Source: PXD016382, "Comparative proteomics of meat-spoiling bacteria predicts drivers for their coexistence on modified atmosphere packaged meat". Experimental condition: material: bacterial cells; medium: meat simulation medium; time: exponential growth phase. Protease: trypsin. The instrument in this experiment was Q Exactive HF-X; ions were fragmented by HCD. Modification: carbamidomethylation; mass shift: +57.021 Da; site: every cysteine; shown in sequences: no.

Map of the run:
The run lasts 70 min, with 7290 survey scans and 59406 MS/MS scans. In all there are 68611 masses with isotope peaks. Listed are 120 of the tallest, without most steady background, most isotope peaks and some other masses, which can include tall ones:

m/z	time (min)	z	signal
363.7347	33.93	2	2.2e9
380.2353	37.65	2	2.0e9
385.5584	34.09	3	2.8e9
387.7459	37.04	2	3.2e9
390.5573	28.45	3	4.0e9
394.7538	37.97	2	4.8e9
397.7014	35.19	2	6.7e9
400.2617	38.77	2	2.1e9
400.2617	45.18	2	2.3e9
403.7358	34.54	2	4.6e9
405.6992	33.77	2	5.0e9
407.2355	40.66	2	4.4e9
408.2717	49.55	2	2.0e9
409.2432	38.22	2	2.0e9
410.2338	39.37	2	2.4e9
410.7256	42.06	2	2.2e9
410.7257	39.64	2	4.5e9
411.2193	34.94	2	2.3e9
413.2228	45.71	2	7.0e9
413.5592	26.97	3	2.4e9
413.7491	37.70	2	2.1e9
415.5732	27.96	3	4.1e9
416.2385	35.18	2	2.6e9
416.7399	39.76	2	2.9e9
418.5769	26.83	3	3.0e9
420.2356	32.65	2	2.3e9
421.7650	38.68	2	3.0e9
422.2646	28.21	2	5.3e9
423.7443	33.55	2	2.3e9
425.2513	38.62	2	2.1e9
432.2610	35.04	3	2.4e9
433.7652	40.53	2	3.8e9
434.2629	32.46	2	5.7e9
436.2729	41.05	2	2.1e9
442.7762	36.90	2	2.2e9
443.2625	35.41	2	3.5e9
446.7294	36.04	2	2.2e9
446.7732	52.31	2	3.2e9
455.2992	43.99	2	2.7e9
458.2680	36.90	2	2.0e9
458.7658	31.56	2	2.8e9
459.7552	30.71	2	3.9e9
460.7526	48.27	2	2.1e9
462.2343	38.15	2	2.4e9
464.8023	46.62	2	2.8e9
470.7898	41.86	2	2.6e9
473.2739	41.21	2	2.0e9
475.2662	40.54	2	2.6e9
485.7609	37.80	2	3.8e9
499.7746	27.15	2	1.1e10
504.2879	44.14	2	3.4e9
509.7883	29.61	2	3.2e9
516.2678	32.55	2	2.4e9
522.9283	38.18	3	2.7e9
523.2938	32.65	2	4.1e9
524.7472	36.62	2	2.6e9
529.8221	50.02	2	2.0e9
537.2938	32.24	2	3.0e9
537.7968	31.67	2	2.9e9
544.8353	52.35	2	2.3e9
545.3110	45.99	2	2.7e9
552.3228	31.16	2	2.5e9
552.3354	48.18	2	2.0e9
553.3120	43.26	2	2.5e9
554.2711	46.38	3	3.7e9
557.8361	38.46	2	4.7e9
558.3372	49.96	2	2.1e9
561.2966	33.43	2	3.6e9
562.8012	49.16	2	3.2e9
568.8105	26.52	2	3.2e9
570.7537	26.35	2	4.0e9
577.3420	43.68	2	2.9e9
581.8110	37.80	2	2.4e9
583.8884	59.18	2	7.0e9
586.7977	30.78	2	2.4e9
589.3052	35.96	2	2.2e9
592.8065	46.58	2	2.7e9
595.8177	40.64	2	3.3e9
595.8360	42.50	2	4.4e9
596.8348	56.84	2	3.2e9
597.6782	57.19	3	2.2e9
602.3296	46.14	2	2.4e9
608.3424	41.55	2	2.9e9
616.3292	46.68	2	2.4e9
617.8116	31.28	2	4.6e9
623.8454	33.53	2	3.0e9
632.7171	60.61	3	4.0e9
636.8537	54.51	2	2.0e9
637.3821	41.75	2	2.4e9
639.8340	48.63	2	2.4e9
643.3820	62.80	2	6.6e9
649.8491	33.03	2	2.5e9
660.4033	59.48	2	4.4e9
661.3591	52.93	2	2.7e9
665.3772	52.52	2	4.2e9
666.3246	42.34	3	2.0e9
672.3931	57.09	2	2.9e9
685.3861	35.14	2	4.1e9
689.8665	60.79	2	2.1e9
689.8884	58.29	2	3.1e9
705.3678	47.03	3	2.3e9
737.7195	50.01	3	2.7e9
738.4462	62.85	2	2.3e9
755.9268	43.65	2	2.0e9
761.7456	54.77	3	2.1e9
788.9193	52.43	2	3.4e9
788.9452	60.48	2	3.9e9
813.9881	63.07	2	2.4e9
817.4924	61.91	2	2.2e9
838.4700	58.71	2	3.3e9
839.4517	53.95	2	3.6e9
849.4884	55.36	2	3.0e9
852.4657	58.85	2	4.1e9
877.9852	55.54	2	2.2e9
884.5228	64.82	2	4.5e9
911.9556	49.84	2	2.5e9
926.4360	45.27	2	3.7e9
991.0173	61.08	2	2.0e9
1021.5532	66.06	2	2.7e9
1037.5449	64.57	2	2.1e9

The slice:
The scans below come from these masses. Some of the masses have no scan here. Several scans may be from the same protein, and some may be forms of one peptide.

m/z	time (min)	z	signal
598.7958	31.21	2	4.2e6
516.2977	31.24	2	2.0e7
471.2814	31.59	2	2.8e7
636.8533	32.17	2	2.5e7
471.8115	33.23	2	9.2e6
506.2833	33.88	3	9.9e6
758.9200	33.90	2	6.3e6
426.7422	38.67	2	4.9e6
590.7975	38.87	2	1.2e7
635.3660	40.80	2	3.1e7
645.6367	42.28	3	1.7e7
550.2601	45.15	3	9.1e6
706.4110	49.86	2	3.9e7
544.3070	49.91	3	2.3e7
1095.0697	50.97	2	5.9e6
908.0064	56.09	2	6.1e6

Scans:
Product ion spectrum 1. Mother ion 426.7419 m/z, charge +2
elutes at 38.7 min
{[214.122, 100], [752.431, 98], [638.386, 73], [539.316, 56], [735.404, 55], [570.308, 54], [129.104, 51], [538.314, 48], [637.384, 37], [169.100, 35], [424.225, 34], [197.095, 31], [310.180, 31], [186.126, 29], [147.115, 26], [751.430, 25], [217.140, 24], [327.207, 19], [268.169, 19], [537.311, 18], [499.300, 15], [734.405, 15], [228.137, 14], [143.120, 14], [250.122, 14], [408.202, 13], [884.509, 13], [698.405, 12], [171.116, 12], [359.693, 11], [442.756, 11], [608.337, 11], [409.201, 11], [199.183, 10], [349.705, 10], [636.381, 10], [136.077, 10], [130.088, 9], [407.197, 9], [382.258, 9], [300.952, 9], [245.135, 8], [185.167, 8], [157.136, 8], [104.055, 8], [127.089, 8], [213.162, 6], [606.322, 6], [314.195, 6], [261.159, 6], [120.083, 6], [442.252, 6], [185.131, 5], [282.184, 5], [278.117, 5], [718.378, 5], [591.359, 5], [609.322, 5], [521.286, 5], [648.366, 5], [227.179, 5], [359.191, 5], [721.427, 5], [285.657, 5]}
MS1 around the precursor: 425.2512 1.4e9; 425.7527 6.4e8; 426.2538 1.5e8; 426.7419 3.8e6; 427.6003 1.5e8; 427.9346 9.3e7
Labelled peaks: 147.115 y1; 261.159 y2; 424.225 y3; 721.427 y6; 245.135 b2; 129.104 y1-H2O; 130.088 y1-NH3; 407.197 y3-NH3; 217.140 a2; 104.055 imm M; 136.077 imm Y
Sequence: MLIAYNK
P(correct): 90%

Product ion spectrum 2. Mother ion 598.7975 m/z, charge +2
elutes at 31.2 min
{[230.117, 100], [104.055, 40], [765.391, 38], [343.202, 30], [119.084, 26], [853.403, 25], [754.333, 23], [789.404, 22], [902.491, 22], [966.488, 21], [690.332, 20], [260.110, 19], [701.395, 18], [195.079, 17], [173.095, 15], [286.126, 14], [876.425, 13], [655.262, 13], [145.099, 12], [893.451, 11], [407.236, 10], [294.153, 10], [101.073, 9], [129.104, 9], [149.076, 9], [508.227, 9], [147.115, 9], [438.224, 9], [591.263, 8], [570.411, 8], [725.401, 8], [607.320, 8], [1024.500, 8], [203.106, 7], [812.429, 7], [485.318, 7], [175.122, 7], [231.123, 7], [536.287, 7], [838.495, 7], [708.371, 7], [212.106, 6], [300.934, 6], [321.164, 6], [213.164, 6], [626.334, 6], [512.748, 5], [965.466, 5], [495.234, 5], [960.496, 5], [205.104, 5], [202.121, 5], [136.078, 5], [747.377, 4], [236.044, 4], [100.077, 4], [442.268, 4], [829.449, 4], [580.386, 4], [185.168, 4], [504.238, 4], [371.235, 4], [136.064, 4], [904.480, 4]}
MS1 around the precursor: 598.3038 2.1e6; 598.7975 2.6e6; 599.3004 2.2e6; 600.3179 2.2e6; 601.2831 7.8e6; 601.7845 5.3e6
Labelled peaks: 147.115 y1; 294.153 y2; 407.236 y3; 536.287 y4; 607.320 y5; 708.371 y6; 765.391 y7; 893.451 y8; 1024.500 y9; 512.748 y9++; 173.095 b2; 129.104 y1-H2O; 701.395 y7-CH4SO; 747.377 y7-H2O; 829.449 y8-CH4SO; 876.425 y8-NH3; 438.224 y8-H2O++; 960.496 y9-CH4SO; 504.238 y9-NH3++; 286.126 b3-H2O; 145.099 a2; 101.073 imm Q; 104.055 imm M
Sequence: ATMQGTAELM(ox)K
P(correct): 99%
Apparently also in the isolation window: TQIVVM(ox)GM(ox)ER, charge 2, m/z 598.30; its peaks: 175.122 y1; 230.117 b2; 343.202 b3; 508.227 y4; 655.262 y5; 754.333 y6; 853.403 y7; 966.488 y8

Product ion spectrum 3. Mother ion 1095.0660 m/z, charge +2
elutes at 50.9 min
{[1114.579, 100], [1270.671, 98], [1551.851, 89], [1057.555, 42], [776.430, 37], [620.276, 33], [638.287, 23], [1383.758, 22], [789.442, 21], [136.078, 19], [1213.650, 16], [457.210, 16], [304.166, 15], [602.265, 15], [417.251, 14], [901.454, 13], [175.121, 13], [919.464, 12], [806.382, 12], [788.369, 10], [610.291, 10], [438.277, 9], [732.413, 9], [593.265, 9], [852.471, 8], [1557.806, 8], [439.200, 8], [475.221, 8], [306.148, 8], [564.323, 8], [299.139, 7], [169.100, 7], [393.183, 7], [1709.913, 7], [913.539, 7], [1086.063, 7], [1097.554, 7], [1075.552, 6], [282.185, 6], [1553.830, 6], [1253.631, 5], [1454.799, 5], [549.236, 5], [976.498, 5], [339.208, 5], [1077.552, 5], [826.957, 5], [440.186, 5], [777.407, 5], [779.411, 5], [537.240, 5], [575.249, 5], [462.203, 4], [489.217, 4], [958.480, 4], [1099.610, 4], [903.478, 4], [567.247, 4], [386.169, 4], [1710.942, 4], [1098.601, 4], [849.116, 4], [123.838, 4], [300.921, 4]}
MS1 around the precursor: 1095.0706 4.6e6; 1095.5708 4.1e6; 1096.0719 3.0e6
Labelled peaks: 175.121 y1; 304.166 y2; 417.251 y3; 564.323 y4; 732.413 y6; 789.442 y7; 903.478 y8; 1057.555 y10; 1114.579 y11; 1213.650 y12; 1270.671 y13; 1383.758 y14; 1454.799 y15; 1551.851 y16; 776.430 y16++; 826.957 y17++; 1709.913 y18; 306.148 b3; 393.183 b4; 537.240 b6; 638.287 b7; 806.382 b9; 919.464 b10; 976.498 b11; 1075.552 b12; 1097.554 y11-NH3; 462.203 b5-H2O; 620.276 b7-H2O; 788.369 b9-H2O; 901.454 b10-H2O; 958.480 b11-H2O; 610.291 a7; 1086.063 precursor-H2O++; 169.100 internal PA; 282.185 internal PAI; 339.208 internal PAIG; 438.277 internal PAIGV; 136.078 imm Y
Sequence: AAYSSGTPAIGVGPGNGPAFIER
P(correct): 99%

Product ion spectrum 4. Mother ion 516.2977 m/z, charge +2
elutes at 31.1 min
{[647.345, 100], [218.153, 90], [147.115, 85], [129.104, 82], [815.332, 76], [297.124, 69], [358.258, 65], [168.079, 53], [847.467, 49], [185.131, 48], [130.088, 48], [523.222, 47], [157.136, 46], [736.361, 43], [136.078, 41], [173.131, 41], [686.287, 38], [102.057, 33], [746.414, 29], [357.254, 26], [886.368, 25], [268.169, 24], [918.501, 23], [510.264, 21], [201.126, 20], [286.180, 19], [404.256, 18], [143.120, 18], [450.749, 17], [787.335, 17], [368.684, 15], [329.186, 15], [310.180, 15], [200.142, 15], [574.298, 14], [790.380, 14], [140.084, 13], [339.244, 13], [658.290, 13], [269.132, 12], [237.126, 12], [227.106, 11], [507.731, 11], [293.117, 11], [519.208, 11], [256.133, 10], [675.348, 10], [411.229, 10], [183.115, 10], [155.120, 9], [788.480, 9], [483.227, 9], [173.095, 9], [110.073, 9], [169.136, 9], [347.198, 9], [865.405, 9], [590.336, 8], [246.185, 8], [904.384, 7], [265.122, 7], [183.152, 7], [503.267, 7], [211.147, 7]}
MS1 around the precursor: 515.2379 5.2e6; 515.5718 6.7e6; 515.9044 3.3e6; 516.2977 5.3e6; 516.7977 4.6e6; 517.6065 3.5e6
Labelled peaks: 147.115 y1; 246.185 y2; 404.256 y4; 647.345 y7; 746.414 y8; 847.467 y9; 918.501 y10; 185.131 b2; 286.180 b3; 129.104 y1-H2O; 130.088 y1-NH3; 450.749 y10-H2O++; 268.169 b3-H2O; 157.136 a2; 329.186 internal ATVG
Sequence: IATVGADGTVK
P(correct): 99%

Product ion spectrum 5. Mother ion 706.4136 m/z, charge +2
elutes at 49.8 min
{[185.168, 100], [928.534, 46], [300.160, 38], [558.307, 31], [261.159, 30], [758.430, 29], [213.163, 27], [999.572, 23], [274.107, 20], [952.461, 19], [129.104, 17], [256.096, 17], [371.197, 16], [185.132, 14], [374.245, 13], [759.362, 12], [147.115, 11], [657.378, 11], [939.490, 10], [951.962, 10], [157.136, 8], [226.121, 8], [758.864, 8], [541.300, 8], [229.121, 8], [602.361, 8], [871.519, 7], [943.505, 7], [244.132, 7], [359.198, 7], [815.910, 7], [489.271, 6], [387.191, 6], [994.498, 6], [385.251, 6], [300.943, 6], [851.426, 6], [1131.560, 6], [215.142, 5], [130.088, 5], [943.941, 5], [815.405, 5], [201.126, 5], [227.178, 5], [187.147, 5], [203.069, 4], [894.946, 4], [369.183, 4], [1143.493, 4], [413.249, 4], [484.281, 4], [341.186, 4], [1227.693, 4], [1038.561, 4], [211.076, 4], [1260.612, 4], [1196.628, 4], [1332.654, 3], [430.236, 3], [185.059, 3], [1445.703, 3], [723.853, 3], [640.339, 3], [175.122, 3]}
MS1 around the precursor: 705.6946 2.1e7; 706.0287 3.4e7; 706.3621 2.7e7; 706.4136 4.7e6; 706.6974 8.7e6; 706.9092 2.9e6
Labelled peaks: 175.122 y1; 558.307 y5; 657.378 y6; 758.430 y7; 871.519 y8; 928.534 y9; 999.572 y10; 1227.693 y12; 185.132 b2; 300.160 b3; 413.249 b4; 484.281 b5; 541.300 b6; 157.136 a2; 385.251 a4; 371.197 internal ADLA
Sequence: IADLAGLTVPQSAR
P(correct): 90%

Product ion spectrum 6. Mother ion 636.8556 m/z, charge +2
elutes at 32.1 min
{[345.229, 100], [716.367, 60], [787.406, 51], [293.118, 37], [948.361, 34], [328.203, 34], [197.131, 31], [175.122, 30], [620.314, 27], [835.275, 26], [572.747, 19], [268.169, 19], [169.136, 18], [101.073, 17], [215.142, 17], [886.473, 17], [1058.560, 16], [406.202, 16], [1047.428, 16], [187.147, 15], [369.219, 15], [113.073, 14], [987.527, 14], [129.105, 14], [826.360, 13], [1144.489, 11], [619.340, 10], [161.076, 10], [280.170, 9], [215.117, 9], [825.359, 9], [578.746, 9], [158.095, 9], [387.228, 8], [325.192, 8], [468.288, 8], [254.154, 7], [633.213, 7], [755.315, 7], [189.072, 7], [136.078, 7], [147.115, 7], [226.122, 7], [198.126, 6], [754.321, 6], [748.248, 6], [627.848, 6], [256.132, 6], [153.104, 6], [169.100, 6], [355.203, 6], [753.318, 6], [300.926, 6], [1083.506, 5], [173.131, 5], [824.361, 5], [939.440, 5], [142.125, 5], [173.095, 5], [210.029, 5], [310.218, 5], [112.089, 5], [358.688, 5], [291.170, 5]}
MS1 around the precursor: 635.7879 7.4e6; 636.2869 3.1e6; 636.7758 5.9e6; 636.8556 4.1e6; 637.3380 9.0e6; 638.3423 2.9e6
Labelled peaks: 147.115 y1; 716.367 y7; 358.688 y7++; 787.406 y8; 886.473 y9; 987.527 y10; 1058.560 y11; 215.142 b2; 387.228 b4; 129.105 y1-H2O; 197.131 b2-H2O; 268.169 b3-H2O; 369.219 b4-H2O; 468.288 b5-H2O; 187.147 a2; 627.848 precursor-H2O++
Sequence: LTATVAPANATDK
P(correct): 99%

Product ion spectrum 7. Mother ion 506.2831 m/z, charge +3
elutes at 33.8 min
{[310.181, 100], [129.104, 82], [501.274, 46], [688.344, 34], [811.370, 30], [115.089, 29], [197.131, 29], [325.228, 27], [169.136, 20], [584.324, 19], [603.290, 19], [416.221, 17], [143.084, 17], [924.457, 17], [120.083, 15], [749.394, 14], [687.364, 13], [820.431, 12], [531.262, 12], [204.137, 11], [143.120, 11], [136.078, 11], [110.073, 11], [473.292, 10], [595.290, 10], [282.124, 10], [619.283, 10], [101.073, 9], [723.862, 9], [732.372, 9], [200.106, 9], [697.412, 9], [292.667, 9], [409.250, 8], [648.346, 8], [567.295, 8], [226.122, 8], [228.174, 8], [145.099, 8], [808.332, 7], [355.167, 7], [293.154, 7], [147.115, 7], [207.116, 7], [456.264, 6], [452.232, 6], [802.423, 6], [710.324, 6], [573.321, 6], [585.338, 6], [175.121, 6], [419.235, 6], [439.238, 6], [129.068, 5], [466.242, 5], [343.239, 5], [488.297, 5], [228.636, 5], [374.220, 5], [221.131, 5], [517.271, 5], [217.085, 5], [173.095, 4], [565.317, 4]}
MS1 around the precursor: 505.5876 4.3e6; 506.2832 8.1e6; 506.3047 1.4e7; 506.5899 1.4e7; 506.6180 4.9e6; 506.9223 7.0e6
Labelled peaks: 147.115 y1; 501.274 y4; 648.346 y5; 749.394 y6; 820.431 y7; 456.264 b4; 228.636 b4++; 584.324 b5; 292.667 b5++; 697.412 b6; 129.104 y1-H2O; 732.372 y6-NH3; 802.423 y7-H2O; 439.238 b4-NH3; 567.295 b5-NH3; 101.073 imm Q; 120.083 imm F
Sequence: KAQQQLATFPQEK
P(correct): 99%
Apparently also in the isolation window: AAGIGSHITDEQYR, charge 3, m/z 506.59; its peaks: 143.084 b2; 175.121 y1; 200.106 b3; 595.290 y4; 710.324 y5; 811.370 y6; 924.457 y7

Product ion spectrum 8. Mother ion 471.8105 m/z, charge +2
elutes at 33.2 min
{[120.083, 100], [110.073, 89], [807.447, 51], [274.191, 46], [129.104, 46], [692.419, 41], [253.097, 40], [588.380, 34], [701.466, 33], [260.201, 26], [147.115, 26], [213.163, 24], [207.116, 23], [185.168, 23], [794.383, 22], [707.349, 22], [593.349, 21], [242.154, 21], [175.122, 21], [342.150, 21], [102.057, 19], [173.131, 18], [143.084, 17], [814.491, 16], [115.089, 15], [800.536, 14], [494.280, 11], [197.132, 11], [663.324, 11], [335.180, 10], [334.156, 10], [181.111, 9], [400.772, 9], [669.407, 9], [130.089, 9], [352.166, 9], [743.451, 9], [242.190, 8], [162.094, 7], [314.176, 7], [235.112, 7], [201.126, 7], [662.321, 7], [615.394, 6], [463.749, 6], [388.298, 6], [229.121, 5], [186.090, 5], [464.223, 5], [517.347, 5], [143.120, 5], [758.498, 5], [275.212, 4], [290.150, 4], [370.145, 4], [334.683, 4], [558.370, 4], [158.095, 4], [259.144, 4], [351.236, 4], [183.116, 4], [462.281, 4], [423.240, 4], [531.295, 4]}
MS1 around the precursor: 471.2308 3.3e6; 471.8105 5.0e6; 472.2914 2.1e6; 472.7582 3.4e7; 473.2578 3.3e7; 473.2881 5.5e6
Labelled peaks: 147.115 y1; 275.212 y2; 388.298 y3; 517.347 y4; 588.380 y5; 701.466 y6; 351.236 y6++; 800.536 y7; 400.772 y7++; 143.084 b2; 242.154 b3; 129.104 y1-H2O; 130.089 y1-NH3; 115.089 a2; 102.057 imm E
Sequence: AAVIAELKK
P(correct): 99%
Apparently also in the isolation window: HDVVAFTR, charge 2, m/z 472.76; its peaks: 175.122 y1; 253.097 b2; 352.166 b3; 423.240 y3; 494.280 y4; 593.349 y5; 692.419 y6; 807.447 y7

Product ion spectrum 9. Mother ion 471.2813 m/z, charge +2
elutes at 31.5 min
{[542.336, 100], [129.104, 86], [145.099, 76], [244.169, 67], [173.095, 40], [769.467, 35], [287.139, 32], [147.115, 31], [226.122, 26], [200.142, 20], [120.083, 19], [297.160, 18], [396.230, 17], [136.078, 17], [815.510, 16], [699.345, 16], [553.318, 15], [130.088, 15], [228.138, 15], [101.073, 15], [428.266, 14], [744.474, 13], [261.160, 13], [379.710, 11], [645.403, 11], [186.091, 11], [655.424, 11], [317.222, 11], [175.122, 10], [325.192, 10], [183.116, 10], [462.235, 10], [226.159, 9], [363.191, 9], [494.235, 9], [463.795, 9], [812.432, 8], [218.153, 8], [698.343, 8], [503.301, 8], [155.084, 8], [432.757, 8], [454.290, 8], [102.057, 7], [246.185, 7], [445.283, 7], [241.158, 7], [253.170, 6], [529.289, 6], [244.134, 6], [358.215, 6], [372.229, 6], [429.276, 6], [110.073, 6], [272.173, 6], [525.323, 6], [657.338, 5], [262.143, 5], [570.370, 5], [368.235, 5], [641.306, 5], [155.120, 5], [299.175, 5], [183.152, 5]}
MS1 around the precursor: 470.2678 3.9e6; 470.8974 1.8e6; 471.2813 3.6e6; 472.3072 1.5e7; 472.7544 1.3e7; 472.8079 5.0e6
Labelled peaks: 147.115 y1; 246.185 y2; 317.222 y3; 445.283 y4; 542.336 y5; 655.424 y6; 769.467 y7; 173.095 b2; 287.139 b3; 129.104 y1-H2O; 130.088 y1-NH3; 155.084 b2-H2O; 145.099 a2; 297.160 internal PQA; 299.175 internal ANI; 325.192 internal NIP; 396.230 internal ANIP; 101.073 imm Q
Sequence: TANIPQAVK
P(correct): 99%

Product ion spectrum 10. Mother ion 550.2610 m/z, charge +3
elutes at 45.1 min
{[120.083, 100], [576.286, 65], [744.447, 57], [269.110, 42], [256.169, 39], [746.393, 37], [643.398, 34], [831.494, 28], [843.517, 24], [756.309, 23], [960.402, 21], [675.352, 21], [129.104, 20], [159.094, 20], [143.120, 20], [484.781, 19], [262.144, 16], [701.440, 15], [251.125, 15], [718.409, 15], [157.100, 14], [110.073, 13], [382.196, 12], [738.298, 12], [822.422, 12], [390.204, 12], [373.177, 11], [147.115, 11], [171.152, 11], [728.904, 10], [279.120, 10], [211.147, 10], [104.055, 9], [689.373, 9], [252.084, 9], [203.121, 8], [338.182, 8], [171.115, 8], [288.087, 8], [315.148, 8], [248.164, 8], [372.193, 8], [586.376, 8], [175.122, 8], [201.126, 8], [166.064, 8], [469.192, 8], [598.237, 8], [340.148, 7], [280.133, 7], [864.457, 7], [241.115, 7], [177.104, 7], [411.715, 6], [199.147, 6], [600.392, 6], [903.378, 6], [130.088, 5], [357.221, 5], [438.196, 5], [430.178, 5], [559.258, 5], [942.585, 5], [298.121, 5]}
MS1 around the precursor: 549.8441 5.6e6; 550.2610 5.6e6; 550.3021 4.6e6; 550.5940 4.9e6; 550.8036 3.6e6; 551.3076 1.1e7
Labelled peaks: 147.115 y1; 262.144 y2; 390.204 y3; 576.286 y4; 689.373 y5; 746.393 y6; 340.148 b3; 469.192 b4; 598.237 b5; 756.309 b7; 903.378 b8; 960.402 b9; 129.104 y1-H2O; 130.088 y1-NH3; 372.193 y3-H2O; 373.177 y3-NH3; 559.258 y4-NH3; 280.133 y4-NH3++; 738.298 b7-H2O; 143.120 internal GI-CO; 171.115 internal GI; 315.148 internal WQ; 430.178 internal WQD; 104.055 imm M; 110.073 imm H; 120.083 imm F; 159.094 imm W
Sequence: MAHEETGFGIWQDK
P(correct): 95%
Apparently also in the isolation window: GVVVTGGGALLR, charge 2, m/z 549.84; its peaks: 157.100 b2; 175.122 y1; 256.169 b3; 586.376 y6; 643.398 y7; 744.447 y8; 843.517 y9; 942.585 y10

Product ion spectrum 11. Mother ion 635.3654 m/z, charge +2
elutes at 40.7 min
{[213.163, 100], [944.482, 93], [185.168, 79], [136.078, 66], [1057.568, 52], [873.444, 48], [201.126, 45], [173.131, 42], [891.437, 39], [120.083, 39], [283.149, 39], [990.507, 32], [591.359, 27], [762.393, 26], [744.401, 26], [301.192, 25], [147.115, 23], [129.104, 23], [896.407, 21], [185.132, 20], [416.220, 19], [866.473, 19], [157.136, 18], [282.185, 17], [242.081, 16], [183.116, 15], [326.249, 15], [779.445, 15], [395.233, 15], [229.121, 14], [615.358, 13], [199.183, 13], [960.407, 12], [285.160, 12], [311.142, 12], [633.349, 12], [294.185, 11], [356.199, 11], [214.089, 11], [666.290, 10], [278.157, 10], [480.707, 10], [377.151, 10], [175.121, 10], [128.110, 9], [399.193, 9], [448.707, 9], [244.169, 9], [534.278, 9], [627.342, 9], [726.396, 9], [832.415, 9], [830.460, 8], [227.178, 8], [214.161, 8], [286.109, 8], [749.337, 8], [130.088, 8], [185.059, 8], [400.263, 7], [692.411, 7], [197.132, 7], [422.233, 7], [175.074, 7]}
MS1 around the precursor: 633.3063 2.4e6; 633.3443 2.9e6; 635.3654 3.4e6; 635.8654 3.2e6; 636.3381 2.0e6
Labelled peaks: 147.115 y1; 244.169 y2; 301.192 y3; 400.263 y4; 615.358 y6; 744.401 y7; 873.444 y8; 944.482 y9; 1057.568 y10; 213.163 b2; 326.249 b3; 129.104 y1-H2O; 130.088 y1-NH3; 726.396 y7-H2O; 185.168 a2
Sequence: VLIAEETNVGPK
P(correct): 99%

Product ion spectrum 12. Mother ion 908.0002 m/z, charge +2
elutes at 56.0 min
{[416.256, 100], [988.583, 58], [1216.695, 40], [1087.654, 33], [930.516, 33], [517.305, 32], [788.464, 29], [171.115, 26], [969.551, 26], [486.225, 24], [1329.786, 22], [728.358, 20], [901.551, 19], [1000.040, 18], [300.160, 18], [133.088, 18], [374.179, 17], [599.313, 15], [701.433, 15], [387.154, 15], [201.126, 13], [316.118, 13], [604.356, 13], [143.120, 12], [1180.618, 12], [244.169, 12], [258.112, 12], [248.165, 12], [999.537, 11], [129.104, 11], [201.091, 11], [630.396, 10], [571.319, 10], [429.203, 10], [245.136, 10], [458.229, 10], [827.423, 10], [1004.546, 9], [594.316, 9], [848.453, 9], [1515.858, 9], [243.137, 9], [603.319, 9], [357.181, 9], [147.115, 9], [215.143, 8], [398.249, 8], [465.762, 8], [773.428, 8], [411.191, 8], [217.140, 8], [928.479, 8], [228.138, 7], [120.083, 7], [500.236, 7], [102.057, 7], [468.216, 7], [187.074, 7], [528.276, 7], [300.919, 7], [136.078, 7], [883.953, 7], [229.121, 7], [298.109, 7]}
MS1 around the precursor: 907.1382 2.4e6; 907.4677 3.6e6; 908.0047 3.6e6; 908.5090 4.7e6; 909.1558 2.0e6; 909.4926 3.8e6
Labelled peaks: 147.115 y1; 248.165 y2; 416.256 y4; 517.305 y5; 630.396 y6; 701.433 y7; 788.464 y8; 901.551 y9; 988.583 y10; 1087.654 y11; 1216.695 y12; 1329.786 y13; 1515.858 y15; 171.115 b2; 300.160 b3; 357.181 b4; 486.225 b5; 599.313 b6; 728.358 b7; 827.423 b8; 129.104 y1-H2O; 398.249 y4-H2O; 468.216 b5-H2O; 143.120 a2; 458.229 a5; 571.319 a6; 187.074 internal EG; 201.091 internal AE; 201.126 internal SL; 215.143 internal LT; 229.121 internal EV; 243.137 internal EI; 258.112 internal AEG; 298.109 internal EGE-H2O; 316.118 internal EGE; 387.154 internal AEGE; 429.203 internal EGEI; 102.057 imm E
Sequence: VAEGEIEVSLSALTPATK
P(correct): 90%

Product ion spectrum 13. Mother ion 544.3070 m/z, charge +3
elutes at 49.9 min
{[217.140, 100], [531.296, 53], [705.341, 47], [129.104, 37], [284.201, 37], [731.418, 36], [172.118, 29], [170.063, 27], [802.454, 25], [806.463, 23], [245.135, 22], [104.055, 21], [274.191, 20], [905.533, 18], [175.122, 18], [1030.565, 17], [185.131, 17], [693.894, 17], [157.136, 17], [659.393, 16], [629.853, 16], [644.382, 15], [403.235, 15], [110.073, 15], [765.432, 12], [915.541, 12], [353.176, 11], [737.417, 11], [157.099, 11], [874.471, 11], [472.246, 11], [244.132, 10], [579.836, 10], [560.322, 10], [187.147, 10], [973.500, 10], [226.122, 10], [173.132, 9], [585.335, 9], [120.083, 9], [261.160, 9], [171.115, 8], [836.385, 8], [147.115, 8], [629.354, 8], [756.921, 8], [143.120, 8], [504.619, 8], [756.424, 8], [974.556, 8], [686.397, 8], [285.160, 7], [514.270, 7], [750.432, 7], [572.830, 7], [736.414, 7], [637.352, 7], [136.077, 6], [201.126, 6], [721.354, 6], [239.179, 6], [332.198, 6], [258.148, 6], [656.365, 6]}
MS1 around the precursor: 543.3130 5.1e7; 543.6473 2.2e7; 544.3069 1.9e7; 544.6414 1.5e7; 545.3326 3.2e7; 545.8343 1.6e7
Labelled peaks: 175.122 y1; 274.191 y2; 403.235 y3; 531.296 y4; 644.382 y5; 731.418 y6; 802.454 y7; 915.541 y8; 1030.565 y9; 579.836 y10++; 637.352 y11++; 693.894 y12++; 750.432 y13++; 245.135 b2; 514.270 y4-NH3; 217.140 a2; 157.136 internal LA-CO; 173.132 internal SI-CO; 185.131 internal LA; 201.126 internal SI; 244.132 internal DK; 472.246 internal LDKD; 104.055 imm M
Sequence: MILDKDLASIQEVR
P(correct): 99%

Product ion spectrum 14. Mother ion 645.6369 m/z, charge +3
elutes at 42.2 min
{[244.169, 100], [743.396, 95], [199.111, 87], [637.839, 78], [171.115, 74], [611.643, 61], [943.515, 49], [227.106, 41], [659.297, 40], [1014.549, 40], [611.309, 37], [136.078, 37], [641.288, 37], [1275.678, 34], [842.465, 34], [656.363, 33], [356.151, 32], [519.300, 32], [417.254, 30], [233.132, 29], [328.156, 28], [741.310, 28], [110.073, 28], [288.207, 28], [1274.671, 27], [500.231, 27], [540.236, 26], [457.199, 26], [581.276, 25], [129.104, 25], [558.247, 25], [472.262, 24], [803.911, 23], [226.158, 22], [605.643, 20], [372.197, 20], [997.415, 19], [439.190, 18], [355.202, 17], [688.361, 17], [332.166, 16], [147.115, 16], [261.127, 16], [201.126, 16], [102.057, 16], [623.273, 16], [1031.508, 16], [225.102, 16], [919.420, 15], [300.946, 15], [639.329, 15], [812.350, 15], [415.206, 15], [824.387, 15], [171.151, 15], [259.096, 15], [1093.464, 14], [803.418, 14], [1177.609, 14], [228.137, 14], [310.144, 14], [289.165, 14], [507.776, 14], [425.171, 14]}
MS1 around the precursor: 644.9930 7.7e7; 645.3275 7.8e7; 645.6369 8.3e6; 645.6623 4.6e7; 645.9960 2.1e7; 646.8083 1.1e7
Labelled peaks: 289.165 y2; 581.276 y4; 741.310 y5; 812.350 y6; 997.415 y8; 228.137 b2; 824.387 b7; 102.057 imm E; 110.073 imm H; 136.078 imm Y
Sequence: INDICHAIANACYENR as its M+1 isotope
P(correct): 85%
Could also be: something else, probability 15%

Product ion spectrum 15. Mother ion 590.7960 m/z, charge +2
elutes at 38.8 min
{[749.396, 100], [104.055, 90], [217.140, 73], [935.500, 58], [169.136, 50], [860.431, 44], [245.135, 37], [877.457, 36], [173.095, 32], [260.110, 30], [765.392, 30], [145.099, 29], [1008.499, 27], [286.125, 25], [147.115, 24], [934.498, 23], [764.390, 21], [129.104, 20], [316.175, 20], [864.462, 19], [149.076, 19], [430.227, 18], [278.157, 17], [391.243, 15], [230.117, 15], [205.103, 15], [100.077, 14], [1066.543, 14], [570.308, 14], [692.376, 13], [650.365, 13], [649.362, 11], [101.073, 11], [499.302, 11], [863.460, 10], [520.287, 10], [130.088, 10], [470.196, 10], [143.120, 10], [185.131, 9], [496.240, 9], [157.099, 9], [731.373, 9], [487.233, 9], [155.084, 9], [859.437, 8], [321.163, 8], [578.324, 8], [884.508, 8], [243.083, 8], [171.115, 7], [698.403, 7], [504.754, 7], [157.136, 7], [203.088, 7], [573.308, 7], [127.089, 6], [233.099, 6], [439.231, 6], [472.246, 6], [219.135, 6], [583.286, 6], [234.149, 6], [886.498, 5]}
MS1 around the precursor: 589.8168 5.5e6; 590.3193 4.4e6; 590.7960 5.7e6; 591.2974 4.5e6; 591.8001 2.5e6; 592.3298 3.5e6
Against scan 2, the neutral mass is about 16.00 Da lighter. Recurring here: scan 2's b2 and y1. Moved by the same mass: that scan's y2 to 278.157, y3 to 391.243, y4 to 520.287, y6 to 692.376, y7 to 749.396.
Labelled peaks: 147.115 y1; 278.157 y2; 391.243 y3; 520.287 y4; 692.376 y6; 749.396 y7; 877.457 y8; 439.231 y8++; 1008.499 y9; 504.754 y9++; 173.095 b2; 129.104 y1-H2O; 130.088 y1-NH3; 860.431 y8-NH3; 430.227 y8-H2O++; 496.240 y9-NH3++; 155.084 b2-H2O; 286.125 b3-H2O; 145.099 a2; 205.103 internal TM-CO; 217.140 internal LM-CO; 230.117 internal GTA; 233.099 internal TM; 245.135 internal LM; 260.110 internal MQ; 101.073 imm Q; 104.055 imm M
Sequence: ATMQGTAELMK
P(correct): 99%

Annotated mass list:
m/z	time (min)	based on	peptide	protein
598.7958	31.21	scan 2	ATMQGTAELM(ox)K	eutE
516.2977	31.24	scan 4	IATVGADGTVK	BIG2 domain-containing protein (A0A1D2KDJ9)
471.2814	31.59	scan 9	TANIPQAVK	eutE
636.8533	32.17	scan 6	LTATVAPANATDK	BIG2 domain-containing protein (A0A1D2KDJ9)
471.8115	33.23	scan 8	AAVIAELKK	eutE
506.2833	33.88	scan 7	KAQQQLATFPQEK	eutE
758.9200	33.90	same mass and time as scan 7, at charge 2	KAQQQLATFPQEK	eutE
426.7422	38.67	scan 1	MLIAYNK	BIG2 domain-containing protein (A0A1D2KDJ9)
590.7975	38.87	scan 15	ATMQGTAELMK	eutE
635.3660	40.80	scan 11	VLIAEETNVGPK	eutE
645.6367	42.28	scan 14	INDICHAIANACYENR as its M+1 isotope	eutE
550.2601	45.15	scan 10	MAHEETGFGIWQDK	eutE
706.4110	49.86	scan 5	IADLAGLTVPQSAR	eutE
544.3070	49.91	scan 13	MILDKDLASIQEVR	eutE
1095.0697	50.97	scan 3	AAYSSGTPAIGVGPGNGPAFIER	eutE
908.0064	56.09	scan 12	VAEGEIEVSLSALTPATK	BIG2 domain-containing protein (A0A1D2KDJ9)

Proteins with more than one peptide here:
- Scans 1, 4, 6 and 12: 4 peptides of BIG2 domain-containing protein (CNY62_02435, A0A1D2KDJ9). These scans cover residues 1-7, 12-29, 81-93 and 104-114 of its 142 residues.
- Scans 2, 3, 5, 7, 8, 9, 10, 11, 13, 14 and 15: 10 peptides of Ethanolamine acetaldehyde oxydoreductase (eutE, A0A2X0QHS0). These scans cover residues 1-14, 22-50, 56-69, 177-187, 205-236, 264-272 and 309-334 of its 482 residues.